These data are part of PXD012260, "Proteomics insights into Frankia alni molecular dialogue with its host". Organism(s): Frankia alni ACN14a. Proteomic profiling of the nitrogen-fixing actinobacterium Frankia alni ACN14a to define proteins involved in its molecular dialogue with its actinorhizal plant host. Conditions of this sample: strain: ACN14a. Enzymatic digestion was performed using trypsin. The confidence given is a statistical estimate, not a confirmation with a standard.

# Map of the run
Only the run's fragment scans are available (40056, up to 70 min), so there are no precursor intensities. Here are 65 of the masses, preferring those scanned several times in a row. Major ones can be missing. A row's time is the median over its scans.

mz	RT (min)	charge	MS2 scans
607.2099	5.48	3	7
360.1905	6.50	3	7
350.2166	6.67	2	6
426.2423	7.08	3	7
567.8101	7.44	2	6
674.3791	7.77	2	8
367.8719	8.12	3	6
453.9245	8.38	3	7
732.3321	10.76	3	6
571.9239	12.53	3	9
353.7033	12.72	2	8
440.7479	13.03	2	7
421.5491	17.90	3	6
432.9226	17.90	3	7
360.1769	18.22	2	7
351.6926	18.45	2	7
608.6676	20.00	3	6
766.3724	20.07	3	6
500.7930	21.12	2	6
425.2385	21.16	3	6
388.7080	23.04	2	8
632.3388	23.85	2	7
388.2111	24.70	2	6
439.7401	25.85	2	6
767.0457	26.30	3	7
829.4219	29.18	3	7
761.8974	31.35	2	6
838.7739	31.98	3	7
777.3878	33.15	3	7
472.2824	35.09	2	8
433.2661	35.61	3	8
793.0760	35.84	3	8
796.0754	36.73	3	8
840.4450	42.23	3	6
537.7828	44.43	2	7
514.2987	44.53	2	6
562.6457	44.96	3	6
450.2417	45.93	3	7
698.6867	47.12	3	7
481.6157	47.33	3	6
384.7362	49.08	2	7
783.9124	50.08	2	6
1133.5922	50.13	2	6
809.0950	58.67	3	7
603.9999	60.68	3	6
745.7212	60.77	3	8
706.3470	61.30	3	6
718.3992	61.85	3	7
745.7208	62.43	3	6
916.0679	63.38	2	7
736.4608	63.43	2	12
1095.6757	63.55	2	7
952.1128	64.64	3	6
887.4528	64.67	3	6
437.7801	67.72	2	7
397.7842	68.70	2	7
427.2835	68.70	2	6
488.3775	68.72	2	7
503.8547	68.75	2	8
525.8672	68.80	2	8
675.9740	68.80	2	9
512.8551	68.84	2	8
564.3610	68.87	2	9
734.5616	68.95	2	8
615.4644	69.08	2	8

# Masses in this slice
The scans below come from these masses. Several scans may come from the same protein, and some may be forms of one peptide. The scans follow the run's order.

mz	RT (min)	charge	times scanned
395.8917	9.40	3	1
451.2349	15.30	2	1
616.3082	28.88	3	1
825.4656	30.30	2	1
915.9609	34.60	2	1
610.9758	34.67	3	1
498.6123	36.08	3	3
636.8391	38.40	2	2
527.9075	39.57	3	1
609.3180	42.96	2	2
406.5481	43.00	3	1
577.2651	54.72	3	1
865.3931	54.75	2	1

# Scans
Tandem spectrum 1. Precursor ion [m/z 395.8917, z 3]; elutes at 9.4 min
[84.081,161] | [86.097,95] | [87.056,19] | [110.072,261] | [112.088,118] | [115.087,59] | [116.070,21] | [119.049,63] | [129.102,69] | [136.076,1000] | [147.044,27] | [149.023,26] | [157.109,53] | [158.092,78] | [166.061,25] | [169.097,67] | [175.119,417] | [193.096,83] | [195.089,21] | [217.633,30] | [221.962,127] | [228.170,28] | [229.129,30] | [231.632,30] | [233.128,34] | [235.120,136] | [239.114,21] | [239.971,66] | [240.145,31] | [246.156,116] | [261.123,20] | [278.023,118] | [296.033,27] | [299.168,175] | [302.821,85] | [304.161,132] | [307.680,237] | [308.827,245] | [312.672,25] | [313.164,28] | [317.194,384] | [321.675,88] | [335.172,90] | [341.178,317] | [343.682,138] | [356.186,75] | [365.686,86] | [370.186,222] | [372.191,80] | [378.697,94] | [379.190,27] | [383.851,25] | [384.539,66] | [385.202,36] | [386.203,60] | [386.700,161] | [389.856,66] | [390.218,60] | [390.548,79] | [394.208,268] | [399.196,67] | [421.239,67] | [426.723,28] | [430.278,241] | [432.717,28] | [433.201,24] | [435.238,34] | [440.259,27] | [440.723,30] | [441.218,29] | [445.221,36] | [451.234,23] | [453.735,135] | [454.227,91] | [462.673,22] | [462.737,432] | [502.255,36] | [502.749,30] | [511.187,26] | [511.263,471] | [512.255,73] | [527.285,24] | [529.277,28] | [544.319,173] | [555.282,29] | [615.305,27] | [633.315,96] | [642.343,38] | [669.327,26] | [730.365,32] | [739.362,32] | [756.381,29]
Peak annotations: imm K-NH3 (84.081), imm L/I (86.097), imm N (87.056), imm H (110.072), imm R-NH3 (112.088), imm Y (136.076), y1-H2O (157.109), y1-NH3 (158.092), y1 (175.119), y2-NH3 (229.129), b4-NH3²⁺ (231.632), b4²⁺ (240.145), y2 (246.156), internal NLA (299.168), b5-H2O²⁺ (312.672), b5-NH3²⁺ (313.164), y3 (317.194), b5²⁺ (321.675), b6-NH3²⁺ (370.186), b6²⁺ (378.697), parent-NH3³⁺ (390.218), b7-NH3²⁺ (426.723), y4 (430.278), b7²⁺ (435.238), y8²⁺ (451.234), y5-NH3 (527.285), y9²⁺ (529.277), y5 (544.319), b5 (642.343), b6-NH3 (739.362), b6 (756.381)
What it could be:
  KRHGYNLAAR (secure, 99%)

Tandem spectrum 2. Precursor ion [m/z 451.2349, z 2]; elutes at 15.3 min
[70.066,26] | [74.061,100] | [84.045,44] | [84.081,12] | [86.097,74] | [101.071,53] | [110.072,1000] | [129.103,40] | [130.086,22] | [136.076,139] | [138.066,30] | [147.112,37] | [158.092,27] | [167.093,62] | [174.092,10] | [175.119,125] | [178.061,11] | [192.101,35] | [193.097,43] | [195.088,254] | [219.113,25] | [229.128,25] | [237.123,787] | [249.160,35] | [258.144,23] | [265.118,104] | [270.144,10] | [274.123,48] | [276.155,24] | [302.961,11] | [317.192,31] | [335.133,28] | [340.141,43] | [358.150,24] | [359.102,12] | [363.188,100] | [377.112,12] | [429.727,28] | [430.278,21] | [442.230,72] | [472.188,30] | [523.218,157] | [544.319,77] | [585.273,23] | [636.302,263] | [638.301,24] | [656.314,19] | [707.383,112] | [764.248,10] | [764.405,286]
Relative to scan 1, the neutral mass is about 284.20 Da lighter. The peaks in common include that scan's y1, y3, y4 and y5. Moved by the same mass: that scan's b5 to 358.150 (b3 here), b6 to 472.188 (b4 here).
Peak annotations: imm L/I (86.097), imm H (110.072), imm Y (136.076), y1-NH3 (158.092), a2 (167.093), y1 (175.119), b2 (195.088), y2-NH3 (229.128), y3 (317.192), internal GYN (335.133), b3-H2O (340.141), b3 (358.150), y4 (430.278), parent-H2O²⁺ (442.230), b4 (472.188), y5 (544.319), b5 (585.273), b6-H2O (638.301), b6 (656.314), y6 (707.383), y7 (764.405)
What it could be:
  HGYNLAAR (secure, 99%)

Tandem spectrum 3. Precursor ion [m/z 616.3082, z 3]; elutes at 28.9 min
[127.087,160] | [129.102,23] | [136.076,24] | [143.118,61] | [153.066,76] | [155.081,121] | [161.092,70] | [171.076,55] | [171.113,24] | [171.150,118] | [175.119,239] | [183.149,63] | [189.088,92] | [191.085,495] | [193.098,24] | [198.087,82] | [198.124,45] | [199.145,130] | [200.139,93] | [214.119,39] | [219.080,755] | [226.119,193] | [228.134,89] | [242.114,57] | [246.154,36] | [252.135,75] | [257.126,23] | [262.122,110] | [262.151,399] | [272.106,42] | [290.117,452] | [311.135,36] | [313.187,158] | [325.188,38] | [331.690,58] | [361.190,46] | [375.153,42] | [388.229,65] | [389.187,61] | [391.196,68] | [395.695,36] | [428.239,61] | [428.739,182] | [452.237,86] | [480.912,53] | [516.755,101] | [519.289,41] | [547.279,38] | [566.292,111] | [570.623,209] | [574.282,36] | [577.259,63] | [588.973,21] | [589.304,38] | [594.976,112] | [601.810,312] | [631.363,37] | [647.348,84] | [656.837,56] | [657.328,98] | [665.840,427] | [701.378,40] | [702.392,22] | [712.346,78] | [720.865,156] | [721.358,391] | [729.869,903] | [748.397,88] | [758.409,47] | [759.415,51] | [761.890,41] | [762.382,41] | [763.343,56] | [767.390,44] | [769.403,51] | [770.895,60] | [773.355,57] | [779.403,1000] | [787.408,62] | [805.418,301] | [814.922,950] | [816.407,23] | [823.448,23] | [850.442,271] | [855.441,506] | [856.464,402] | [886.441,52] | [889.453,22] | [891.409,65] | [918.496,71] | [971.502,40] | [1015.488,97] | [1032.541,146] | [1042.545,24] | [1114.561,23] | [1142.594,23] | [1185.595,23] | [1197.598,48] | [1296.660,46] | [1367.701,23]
Peak annotations: internal AV-CO (143.118), b2-CH4SO (155.081), internal AV (171.113), y1 (175.119), a2 (191.085), internal VQ-CO (200.139), b2 (219.080), b3-CH4SO (226.119), internal VQ (228.134), internal QQ (257.126), a3 (262.122), y2 (262.151), b3-H2O (272.106), b3 (290.117), b4-CH4SO (325.188), a4 (361.190), b4 (389.187), y3 (391.196), y7²⁺ (395.695), y8²⁺ (452.237), y9²⁺ (516.755), y10²⁺ (566.292), y5 (577.259), parent-CH4SO³⁺ (594.976), y11²⁺ (601.810), y12-H2O²⁺ (656.837), y12-NH3²⁺ (657.328), y12²⁺ (665.840), y13-H2O²⁺ (720.865), y13-NH3²⁺ (721.358), y13²⁺ (729.869), y14-NH3²⁺ (770.895), y7-NH3 (773.355), y14²⁺ (779.403), y15²⁺ (814.922), y16²⁺ (850.442), y8-NH3 (886.441), y9-NH3 (1015.488), b11 (1114.561), y11-NH3 (1185.595)
What it could be:
  M[Oxidation]AAVQQAVELGRGEESR (secure, 99%)

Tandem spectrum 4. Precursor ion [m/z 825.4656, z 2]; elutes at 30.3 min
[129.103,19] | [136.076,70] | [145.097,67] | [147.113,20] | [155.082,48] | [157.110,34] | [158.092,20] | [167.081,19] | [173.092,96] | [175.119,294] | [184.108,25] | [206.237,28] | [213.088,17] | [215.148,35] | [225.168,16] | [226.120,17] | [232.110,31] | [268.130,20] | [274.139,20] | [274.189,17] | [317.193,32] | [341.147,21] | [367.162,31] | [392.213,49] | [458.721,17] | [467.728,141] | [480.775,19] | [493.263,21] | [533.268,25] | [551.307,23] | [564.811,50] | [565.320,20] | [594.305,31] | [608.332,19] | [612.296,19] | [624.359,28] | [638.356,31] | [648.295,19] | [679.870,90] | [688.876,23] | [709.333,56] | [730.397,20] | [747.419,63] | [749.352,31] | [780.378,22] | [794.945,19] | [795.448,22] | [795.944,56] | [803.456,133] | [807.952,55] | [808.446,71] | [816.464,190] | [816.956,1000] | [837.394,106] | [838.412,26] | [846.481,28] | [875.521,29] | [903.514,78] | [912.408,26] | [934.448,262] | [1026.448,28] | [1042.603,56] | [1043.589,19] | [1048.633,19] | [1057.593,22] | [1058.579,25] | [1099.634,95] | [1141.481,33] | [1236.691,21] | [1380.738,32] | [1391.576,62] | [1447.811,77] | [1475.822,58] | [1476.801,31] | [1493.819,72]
Peak annotations: internal GP (155.082), y1-H2O (157.110), y1-NH3 (158.092), y1 (175.119), internal GPA (226.120), y2 (274.189), b10²⁺ (480.775), b5 (551.307), b12²⁺ (564.811), b6 (608.332), b13²⁺ (638.356), b14-H2O²⁺ (679.870), b14²⁺ (688.876), y7-NH3 (730.397), y7 (747.419), parent-H2O²⁺ (816.464), parent-NH3²⁺ (816.956), y8 (846.481), a9 (875.521), b9 (903.514), y10 (1042.603), b11 (1057.593), y11 (1099.634), y12 (1236.691), y14 (1380.738), b15 (1475.822), y15-NH3 (1476.801), y15 (1493.819)
What it could be:
  RLSGHGPVVGPAFTVR (secure, 99%)

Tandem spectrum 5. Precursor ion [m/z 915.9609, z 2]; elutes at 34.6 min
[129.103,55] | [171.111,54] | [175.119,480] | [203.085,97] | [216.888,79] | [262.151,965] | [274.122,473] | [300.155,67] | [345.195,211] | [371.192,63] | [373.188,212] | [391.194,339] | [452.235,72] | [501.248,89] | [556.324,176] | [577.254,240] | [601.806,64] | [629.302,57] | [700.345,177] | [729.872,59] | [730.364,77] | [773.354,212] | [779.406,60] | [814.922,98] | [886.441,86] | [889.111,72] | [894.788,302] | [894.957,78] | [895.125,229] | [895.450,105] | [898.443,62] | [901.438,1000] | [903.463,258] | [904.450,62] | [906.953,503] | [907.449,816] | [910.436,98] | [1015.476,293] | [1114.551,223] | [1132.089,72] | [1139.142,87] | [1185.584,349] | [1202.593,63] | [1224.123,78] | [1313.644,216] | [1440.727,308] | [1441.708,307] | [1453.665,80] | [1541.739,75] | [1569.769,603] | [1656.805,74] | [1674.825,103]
Compared with scan 3, this peptide measures about 16.00 Da lighter. Recurring here: scan 3's y2, y3, y5, y8²⁺, y11²⁺, y13²⁺, y14²⁺ and y15²⁺. Moved by the same mass: scan 3's b2 to 203.085, b3 to 274.122, b4 to 373.188.
Peak annotations: internal AV (171.111), y1 (175.119), b2 (203.085), y2 (262.151), b3 (274.122), internal AVE (300.155), a4 (345.195), b4 (373.188), y3 (391.194), y8²⁺ (452.235), b5 (501.248), y5 (577.254), y11²⁺ (601.806), b6 (629.302), b7 (700.345), y13²⁺ (729.872), y7-NH3 (773.354), y14²⁺ (779.406), y15²⁺ (814.922), y8-NH3 (886.441), y8 (903.463), parent-H2O²⁺ (906.953), parent-NH3²⁺ (907.449), b9-H2O (910.436), y9-NH3 (1015.476), y10-NH3 (1114.551), y11-NH3 (1185.584), y12-NH3 (1313.644), b14 (1440.727), y13-NH3 (1441.708), b15 (1569.769), b16 (1656.805)
What it could be:
  MAAVQQAVELGRGEESR (secure, 99%)

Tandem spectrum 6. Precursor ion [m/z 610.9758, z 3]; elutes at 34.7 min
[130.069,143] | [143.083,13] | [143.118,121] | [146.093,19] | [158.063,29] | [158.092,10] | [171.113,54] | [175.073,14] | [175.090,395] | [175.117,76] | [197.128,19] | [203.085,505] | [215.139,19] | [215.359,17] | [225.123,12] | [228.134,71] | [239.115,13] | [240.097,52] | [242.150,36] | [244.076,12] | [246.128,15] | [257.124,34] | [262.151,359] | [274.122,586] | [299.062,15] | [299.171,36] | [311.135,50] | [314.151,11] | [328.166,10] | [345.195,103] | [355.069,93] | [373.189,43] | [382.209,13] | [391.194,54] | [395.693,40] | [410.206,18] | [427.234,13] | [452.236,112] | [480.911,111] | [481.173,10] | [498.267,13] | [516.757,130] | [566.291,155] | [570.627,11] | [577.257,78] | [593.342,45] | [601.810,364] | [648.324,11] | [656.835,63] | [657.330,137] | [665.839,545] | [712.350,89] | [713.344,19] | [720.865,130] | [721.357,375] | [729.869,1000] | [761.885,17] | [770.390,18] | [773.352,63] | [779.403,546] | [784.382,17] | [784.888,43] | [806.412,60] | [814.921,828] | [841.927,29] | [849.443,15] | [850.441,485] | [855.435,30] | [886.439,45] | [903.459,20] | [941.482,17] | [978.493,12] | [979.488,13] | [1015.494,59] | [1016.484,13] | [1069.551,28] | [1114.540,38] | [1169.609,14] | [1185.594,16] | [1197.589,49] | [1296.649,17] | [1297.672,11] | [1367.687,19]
Same neutral mass as scan 5, at another charge and at about the same time. Shared peaks include that scan's y3, y5, y8, y8²⁺, y11²⁺, y13²⁺, y14²⁺ and y15²⁺.
Peak annotations: internal AA (143.083), internal AV-CO (143.118), y1-NH3 (158.092), internal AV (171.113), a2 (175.090), y1 (175.117), b2 (203.085), internal VQ (228.134), internal AAV (242.150), a3 (246.128), internal QQ (257.124), y2 (262.151), b3 (274.122), internal AVQ (299.171), a4 (345.195), b4 (373.189), y3 (391.194), y7²⁺ (395.693), y8²⁺ (452.236), y9²⁺ (516.757), y10²⁺ (566.291), y5 (577.257), y11²⁺ (601.810), y12-H2O²⁺ (656.835), y12-NH3²⁺ (657.330), y12²⁺ (665.839), b14-NH3²⁺ (712.350), b14²⁺ (720.865), y13-NH3²⁺ (721.357), y13²⁺ (729.869), y14-H2O²⁺ (770.390), y7-NH3 (773.352), y14²⁺ (779.403), y15-NH3²⁺ (806.412), y15²⁺ (814.921), y16-NH3²⁺ (841.927), y16²⁺ (850.441), y8-NH3 (886.439), y8 (903.459), y10-NH3 (1114.540), y11-NH3 (1185.594)
What it could be:
  MAAVQQAVELGRGEESR (secure, 99%)

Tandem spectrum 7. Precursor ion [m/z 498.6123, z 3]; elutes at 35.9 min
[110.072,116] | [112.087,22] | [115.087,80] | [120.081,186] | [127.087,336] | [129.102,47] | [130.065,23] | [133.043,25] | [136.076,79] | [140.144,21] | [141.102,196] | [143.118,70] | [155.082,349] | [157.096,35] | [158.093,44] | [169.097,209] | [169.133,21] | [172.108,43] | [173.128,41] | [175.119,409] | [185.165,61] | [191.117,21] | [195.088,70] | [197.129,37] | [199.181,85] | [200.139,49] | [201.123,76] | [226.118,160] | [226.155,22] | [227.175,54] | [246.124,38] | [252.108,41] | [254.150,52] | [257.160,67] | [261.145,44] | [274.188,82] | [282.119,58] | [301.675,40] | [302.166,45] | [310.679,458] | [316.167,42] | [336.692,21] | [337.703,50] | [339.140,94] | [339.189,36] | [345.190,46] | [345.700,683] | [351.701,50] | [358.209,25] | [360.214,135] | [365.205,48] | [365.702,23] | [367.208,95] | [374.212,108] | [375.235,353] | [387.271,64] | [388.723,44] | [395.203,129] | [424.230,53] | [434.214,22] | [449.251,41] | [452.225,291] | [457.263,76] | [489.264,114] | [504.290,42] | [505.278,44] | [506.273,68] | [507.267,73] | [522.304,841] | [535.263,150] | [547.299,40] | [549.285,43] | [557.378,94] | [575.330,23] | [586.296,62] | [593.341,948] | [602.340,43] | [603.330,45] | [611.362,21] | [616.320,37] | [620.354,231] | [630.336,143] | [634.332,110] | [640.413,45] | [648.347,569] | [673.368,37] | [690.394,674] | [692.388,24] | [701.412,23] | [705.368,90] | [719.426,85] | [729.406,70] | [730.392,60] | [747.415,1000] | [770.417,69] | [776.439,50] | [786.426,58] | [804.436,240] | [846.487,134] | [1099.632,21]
Relative to scan 4, this peptide measures about 156.10 Da lighter. Shared peaks include that scan's y1, y2, y8 and y11. Moved by the same mass: scan 4's b5 to 395.203 (b4 here), b6 to 452.225 (b5 here), b9 to 747.415 (b8 here).
Peak annotations: imm H (110.072), imm R-NH3 (112.087), imm F (120.081), internal GP-CO (127.087), internal VG-CO (129.102), internal PA-CO (141.102), internal GP (155.082), internal VG (157.096), y1-NH3 (158.093), internal PA (169.097), internal PV-CO (169.133), a2 (173.128), y1 (175.119), internal GH (195.088), internal PV (197.129), b2 (201.123), internal GPA (226.118), internal GHG (252.108), internal GPV (254.150), y2-NH3 (257.160), y2 (274.188), internal SGH (282.119), internal PAF (316.167), y6-H2O²⁺ (336.692), internal SGHG (339.140), y6²⁺ (345.700), y3-NH3 (358.209), b8-H2O²⁺ (365.205), y7-NH3²⁺ (365.702), a4 (367.208), b8²⁺ (374.212), y3 (375.235), b4 (395.203), a5 (424.230), b5-H2O (434.214), b5 (452.225), y4-H2O (504.290), y4-NH3 (505.278), y4 (522.304), y5-H2O (575.330), y5 (593.341), a7 (620.354), b7-H2O (630.336), b7 (648.347), y6-NH3 (673.368), y6 (690.394), b8-H2O (729.406), y7-NH3 (730.392), b8 (747.415), a9 (776.439), b9-H2O (786.426), b9 (804.436), y8 (846.487), y11 (1099.632)
What it could be:
  LSGHGPVVGPAFTVR (secure, 99%)

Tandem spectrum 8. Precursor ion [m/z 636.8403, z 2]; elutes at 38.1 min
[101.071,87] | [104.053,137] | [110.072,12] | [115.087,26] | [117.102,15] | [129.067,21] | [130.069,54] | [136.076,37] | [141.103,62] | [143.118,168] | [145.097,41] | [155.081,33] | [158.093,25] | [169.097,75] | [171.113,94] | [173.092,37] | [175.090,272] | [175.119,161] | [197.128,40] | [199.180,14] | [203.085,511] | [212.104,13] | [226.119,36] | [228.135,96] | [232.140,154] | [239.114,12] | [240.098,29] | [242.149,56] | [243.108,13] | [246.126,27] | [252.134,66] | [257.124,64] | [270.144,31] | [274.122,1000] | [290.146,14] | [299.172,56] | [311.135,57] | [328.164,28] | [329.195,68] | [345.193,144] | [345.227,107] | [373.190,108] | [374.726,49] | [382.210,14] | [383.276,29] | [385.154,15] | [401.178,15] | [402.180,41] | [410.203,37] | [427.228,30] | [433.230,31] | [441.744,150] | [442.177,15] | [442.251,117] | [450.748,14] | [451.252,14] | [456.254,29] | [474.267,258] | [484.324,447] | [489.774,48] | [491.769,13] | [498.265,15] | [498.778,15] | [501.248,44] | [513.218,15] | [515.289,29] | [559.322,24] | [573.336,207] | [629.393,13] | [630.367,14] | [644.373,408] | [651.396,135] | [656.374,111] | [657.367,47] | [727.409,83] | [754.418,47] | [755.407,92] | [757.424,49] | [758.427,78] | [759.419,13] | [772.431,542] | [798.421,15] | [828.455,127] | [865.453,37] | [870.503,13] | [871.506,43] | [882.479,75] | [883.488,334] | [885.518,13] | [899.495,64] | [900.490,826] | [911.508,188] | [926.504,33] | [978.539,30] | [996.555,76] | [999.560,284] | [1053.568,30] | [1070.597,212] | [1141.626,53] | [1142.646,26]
Compared with scan 6, this peptide measures about 558.24 Da lighter. Shared peaks include scan 6's b2, b3, b4 and y1. Moved by the same mass, divided by the ion's charge: scan 6's y8 to 345.227 (y3 here), y13²⁺ to 450.748 (y8²⁺ here).
Peak annotations: imm Q (101.071), imm M (104.053), internal AV-CO (143.118), y1-NH3 (158.093), internal AV (171.113), a2 (175.090), y1 (175.119), b2 (203.085), internal VQ (228.135), y2 (232.140), internal AAV (242.149), a3 (246.126), internal QQ (257.124), b3 (274.122), internal AVQ (299.172), internal QQA (328.164), a4 (345.193), y3 (345.227), b4 (373.190), internal AVQQ (427.228), y8-H2O²⁺ (441.744), y8²⁺ (450.748), y8²⁺ iso1 (451.252), y4-H2O (456.254), y4 (474.267), y9-NH3²⁺ (491.769), b5 (501.248), y5 (573.336), y6 (644.373), y7-H2O (754.418), y7-NH3 (755.407), y7 (772.431), y8-H2O (882.479), y8 (900.490), y9 (999.560), y10-NH3 (1053.568), y10 (1070.597), y11 (1141.626)
What it could be:
  MAAVQQAVELGR (secure, 99%)
Probable second peptide in the scan: LIRPGGGPYPATAGDPVLR (3+, m/z 636.36): b3 (383.276), y4 (484.324), b7 (651.396), y6 (656.374), y7 (727.409), y8 (828.455), y9 (899.495), b9 (911.508)

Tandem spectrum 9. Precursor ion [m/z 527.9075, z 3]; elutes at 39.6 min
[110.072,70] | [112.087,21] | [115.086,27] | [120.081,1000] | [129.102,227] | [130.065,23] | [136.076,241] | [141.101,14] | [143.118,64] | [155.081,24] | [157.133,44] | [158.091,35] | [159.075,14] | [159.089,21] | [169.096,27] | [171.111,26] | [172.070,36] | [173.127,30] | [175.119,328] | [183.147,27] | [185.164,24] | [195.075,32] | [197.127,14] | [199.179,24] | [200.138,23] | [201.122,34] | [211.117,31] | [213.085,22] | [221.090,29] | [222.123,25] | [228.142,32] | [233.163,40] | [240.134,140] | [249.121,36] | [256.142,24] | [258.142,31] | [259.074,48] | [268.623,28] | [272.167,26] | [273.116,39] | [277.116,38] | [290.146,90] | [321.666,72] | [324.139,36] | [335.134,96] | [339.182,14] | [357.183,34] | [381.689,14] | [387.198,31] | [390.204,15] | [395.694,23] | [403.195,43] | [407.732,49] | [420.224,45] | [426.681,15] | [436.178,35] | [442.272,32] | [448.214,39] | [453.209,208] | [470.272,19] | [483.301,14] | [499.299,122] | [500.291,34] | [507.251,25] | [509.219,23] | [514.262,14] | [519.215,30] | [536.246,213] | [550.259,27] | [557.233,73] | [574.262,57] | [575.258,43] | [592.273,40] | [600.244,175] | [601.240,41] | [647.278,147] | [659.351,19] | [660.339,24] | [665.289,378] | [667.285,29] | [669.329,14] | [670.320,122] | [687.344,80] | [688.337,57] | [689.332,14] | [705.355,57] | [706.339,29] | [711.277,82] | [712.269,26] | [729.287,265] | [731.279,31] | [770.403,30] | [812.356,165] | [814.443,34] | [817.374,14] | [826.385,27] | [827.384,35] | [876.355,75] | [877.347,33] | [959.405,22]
Peak annotations: none
What it could be: unidentified

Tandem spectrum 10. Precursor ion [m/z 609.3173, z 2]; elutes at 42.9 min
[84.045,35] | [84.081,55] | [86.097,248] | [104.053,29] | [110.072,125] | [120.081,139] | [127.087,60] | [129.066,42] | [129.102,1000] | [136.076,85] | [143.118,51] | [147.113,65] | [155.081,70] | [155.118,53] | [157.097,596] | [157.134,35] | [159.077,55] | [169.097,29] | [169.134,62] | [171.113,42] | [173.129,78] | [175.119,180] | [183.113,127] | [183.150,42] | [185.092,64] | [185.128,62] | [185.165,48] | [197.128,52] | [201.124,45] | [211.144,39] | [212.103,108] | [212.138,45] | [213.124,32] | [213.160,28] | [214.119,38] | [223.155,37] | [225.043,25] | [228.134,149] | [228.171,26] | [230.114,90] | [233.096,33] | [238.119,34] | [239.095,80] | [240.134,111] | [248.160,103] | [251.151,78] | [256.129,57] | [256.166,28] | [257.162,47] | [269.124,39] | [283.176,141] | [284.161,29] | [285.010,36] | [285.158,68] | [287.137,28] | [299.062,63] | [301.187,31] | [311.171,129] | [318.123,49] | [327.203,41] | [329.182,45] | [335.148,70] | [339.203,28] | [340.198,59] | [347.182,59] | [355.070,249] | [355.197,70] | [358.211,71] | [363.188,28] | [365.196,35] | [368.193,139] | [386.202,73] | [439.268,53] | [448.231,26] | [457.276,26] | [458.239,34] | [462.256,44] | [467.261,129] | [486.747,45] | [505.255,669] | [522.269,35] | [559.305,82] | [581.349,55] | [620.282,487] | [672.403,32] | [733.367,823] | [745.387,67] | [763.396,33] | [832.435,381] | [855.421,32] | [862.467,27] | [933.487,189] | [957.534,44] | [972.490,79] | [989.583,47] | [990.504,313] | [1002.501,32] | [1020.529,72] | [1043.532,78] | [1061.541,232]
Peak annotations: imm L/I (86.097), internal AG (129.066), a2 (129.102), internal VA-CO (143.118), b2 (157.097), internal GT (159.077), internal VA (171.113), internal TV-CO (173.129), y1 (175.119), internal TV-H2O (183.113), internal VI-CO (185.165), internal TV (201.124), internal AGT-H2O (212.103), internal VI (213.160), b3 (228.134), internal AGT (230.114), a4 (257.162), b4 (285.158), y2-NH3 (318.123), internal VAGT (329.182), y2 (335.148), a5 (358.211), b5-H2O (368.193), b5 (386.202), y3 (448.231), y8-H2O²⁺ (458.239), b6-H2O (467.261), y9-H2O²⁺ (486.747), y4 (505.255), y10-H2O²⁺ (522.269), y5 (620.282), y6 (733.367), y7 (832.435), y8 (933.487), y9-H2O (972.490), y9 (990.504), y10 (1061.541)
What it could be:
  GVAGTVIDGLC[Carbamidomethyl]R (secure, 99%)

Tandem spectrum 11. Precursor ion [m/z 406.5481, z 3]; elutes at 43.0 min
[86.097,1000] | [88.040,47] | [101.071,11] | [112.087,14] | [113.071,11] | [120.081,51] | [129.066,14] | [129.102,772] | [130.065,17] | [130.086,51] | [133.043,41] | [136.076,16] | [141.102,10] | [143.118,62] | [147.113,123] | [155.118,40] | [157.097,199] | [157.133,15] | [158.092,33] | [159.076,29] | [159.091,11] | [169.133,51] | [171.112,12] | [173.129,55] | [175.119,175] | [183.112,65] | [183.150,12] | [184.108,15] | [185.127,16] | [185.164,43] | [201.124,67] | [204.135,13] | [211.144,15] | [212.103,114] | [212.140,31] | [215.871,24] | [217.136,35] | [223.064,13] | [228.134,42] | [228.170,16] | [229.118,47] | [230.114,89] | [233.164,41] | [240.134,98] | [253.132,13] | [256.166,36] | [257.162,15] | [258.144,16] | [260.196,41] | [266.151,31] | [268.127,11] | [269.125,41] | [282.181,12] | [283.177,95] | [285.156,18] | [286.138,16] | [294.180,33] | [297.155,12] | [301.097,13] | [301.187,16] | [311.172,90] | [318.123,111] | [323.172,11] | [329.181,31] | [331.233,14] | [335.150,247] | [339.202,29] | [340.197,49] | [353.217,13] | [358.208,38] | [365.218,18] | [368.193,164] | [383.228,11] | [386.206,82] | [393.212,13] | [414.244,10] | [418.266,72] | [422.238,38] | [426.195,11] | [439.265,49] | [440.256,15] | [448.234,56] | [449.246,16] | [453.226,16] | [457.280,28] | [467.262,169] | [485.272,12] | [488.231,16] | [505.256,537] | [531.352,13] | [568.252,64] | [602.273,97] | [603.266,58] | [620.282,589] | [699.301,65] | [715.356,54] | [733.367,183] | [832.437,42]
The same neutral mass as scan 10, in a different charge state and at about the same time. The peaks in common include scan 10's b5, y1, y2, y3, y4, y5, y6 and y7.
Peak annotations: imm L/I (86.097), imm D (88.040), internal AG-CO (101.071), imm R-NH3 (112.087), internal AG (129.066), a2 (129.102), imm C(cam) (133.043), internal VA-CO (143.118), b2 (157.097), y1-NH3 (158.092), internal GT (159.076), internal VA (171.112), internal TV-CO (173.129), y1 (175.119), internal TV-H2O (183.112), internal TV (201.124), internal AGT-H2O (212.103), b3 (228.134), internal ID (229.118), internal AGT (230.114), internal GTV-H2O (240.134), y4²⁺ (253.132), a4 (257.162), internal GTV (258.144), b4 (285.156), internal IDG (286.138), y2-NH3 (318.123), internal VAGT (329.181), y2 (335.150), a5 (358.208), b5-H2O (368.193), b5 (386.206), y3 (448.234), a6 (457.280), b6-H2O (467.262), b6 (485.272), y4-NH3 (488.231), y4 (505.256), y5-H2O (602.273), y5 (620.282), y6-H2O (715.356), y6 (733.367), y7 (832.437)
What it could be:
  GVAGTVIDGLC[Carbamidomethyl]R (secure, 99%)

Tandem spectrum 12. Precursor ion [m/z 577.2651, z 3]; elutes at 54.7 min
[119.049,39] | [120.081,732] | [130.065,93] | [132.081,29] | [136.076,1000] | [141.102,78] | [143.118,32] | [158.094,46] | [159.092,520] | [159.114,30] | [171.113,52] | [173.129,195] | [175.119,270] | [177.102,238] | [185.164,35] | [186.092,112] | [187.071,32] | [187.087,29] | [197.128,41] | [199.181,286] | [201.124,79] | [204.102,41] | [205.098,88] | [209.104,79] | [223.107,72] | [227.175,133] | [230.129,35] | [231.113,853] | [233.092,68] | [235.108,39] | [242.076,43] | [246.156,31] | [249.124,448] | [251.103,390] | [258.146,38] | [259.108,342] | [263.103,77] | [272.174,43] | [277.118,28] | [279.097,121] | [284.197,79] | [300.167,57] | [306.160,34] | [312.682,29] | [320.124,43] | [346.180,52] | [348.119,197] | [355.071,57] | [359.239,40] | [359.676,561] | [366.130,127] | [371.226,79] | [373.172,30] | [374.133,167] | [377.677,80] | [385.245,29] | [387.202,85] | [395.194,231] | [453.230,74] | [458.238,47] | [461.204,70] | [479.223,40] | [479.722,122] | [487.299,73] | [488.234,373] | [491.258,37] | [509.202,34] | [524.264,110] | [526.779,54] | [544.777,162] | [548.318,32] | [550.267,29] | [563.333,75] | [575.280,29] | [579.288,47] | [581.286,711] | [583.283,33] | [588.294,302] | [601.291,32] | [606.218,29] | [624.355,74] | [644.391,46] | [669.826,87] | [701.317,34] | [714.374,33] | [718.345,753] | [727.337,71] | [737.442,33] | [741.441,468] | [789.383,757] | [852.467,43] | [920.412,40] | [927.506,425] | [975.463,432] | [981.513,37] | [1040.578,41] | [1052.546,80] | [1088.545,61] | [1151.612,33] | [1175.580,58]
Peak annotations: imm F (120.081), imm Y (136.076), y1-NH3 (158.094), imm W (159.092), internal SL-CO (173.129), y1 (175.119), internal SL (201.124), internal AH (209.104), internal YS-CO (223.107), internal YS-H2O (233.092), internal FD-CO (235.108), a2 (249.124), internal YS (251.103), b2-H2O (259.108), internal FD (263.103), b2 (277.118), internal DY (279.097), y2 (306.160), internal DYS-H2O (348.119), y6²⁺ (359.676), internal DYS (366.130), b3-H2O (374.133), internal SLW (387.202), y7²⁺ (395.194), y3 (453.230), internal SLWA (458.238), y8-NH3²⁺ (479.722), y8²⁺ (488.234), y4 (524.264), y9²⁺ (544.777), internal YSLW (550.267), y10-H2O²⁺ (579.288), y5 (581.286), y10²⁺ (588.294), y11²⁺ (669.826), y6-NH3 (701.317), y6 (718.345), y12²⁺ (727.337), y7 (789.383), y8 (975.463), y9 (1088.545), y10 (1175.580)
What it could be:
  EFDYSLWAHGAFMR (secure, 99%)

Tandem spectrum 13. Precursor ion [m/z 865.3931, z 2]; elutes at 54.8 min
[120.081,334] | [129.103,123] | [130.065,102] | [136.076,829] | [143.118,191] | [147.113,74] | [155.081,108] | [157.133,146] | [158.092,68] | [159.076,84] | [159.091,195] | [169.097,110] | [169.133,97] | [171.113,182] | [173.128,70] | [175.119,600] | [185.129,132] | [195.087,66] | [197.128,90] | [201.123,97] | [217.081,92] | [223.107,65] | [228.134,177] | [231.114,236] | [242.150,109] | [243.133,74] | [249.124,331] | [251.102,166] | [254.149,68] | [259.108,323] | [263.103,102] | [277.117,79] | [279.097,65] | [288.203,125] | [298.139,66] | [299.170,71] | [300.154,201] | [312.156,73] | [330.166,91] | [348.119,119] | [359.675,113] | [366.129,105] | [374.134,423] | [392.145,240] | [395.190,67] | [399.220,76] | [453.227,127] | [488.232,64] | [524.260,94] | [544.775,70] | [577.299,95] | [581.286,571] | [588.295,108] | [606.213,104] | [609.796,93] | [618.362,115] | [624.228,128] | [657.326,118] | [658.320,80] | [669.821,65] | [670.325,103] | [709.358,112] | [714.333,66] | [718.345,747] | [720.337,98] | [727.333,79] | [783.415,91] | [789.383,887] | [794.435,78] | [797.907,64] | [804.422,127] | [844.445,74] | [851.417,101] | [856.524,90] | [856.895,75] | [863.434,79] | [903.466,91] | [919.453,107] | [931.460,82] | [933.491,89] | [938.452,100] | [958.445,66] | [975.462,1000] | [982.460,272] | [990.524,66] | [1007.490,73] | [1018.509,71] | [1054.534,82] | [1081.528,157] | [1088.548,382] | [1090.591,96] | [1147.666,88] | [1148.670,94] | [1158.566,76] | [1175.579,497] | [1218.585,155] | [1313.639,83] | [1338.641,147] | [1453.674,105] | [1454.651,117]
Same neutral mass as scan 12, in a different charge state and at about the same time. Shared peaks include scan 12's y8, y8²⁺, y9, y9²⁺, y10, y10²⁺, y11²⁺ and y12²⁺.
Peak annotations: imm F (120.081), imm Y (136.076), y1-NH3 (158.092), imm W (159.091), internal SL-CO (173.128), y1 (175.119), internal HG (195.087), internal SL (201.123), internal YS-CO (223.107), a2 (249.124), internal YS (251.102), b2-H2O (259.108), internal FD (263.103), b2 (277.117), internal DY (279.097), internal DYS-H2O (348.119), internal DYS (366.129), b3-H2O (374.134), b3 (392.145), y7²⁺ (395.190), y3 (453.227), y8²⁺ (488.232), y4 (524.260), y9²⁺ (544.775), y5 (581.286), y10²⁺ (588.295), b5-H2O (624.228), y11²⁺ (669.821), y11²⁺ iso1 (670.325), y6 (718.345), y12²⁺ (727.333), y7 (789.383), y8-NH3 (958.445), y8 (975.462), y9 (1088.548), y10-NH3 (1158.566), y10 (1175.579), y11 (1338.641), y12 (1453.674)
What it could be:
  EFDYSLWAHGAFMR (secure, 99%)

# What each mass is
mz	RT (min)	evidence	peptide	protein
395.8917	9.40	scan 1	KRHGYNLAAR	Putative 4-hydroxy-4-methyl-2-oxoglutarate aldolase (Q0RGT5)
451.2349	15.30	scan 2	HGYNLAAR	Putative 4-hydroxy-4-methyl-2-oxoglutarate aldolase (Q0RGT5)
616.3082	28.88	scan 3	M[Oxidation]AAVQQAVELGRGEESR	Putative 4-hydroxy-4-methyl-2-oxoglutarate aldolase (Q0RGT5)
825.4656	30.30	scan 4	RLSGHGPVVGPAFTVR	Putative 4-hydroxy-4-methyl-2-oxoglutarate aldolase (Q0RGT5)
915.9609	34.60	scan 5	MAAVQQAVELGRGEESR	Putative 4-hydroxy-4-methyl-2-oxoglutarate aldolase (Q0RGT5)
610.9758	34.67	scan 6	MAAVQQAVELGRGEESR	Putative 4-hydroxy-4-methyl-2-oxoglutarate aldolase (Q0RGT5)
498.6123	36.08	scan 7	LSGHGPVVGPAFTVR	Putative 4-hydroxy-4-methyl-2-oxoglutarate aldolase (Q0RGT5)
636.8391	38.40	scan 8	MAAVQQAVELGR	Putative 4-hydroxy-4-methyl-2-oxoglutarate aldolase (Q0RGT5)
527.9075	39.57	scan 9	unassigned	-
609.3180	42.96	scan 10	GVAGTVIDGLC[Carbamidomethyl]R	Putative 4-hydroxy-4-methyl-2-oxoglutarate aldolase (Q0RGT5)
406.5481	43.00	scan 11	GVAGTVIDGLC[Carbamidomethyl]R	Putative 4-hydroxy-4-methyl-2-oxoglutarate aldolase (Q0RGT5)
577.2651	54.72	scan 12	EFDYSLWAHGAFMR	Putative 4-hydroxy-4-methyl-2-oxoglutarate aldolase (Q0RGT5)
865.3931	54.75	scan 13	EFDYSLWAHGAFMR	Putative 4-hydroxy-4-methyl-2-oxoglutarate aldolase (Q0RGT5)

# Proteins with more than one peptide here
- Scans 1, 2, 3, 4, 5, 6, 7, 8, 10, 11, 12 and 13: 8 peptides of Putative 4-hydroxy-4-methyl-2-oxoglutarate aldolase (FRAAL4659, Q0RGT5). These scans cover residues 28-43, 92-103, 110-123, 131-147 and 202-211 of its 218 residues.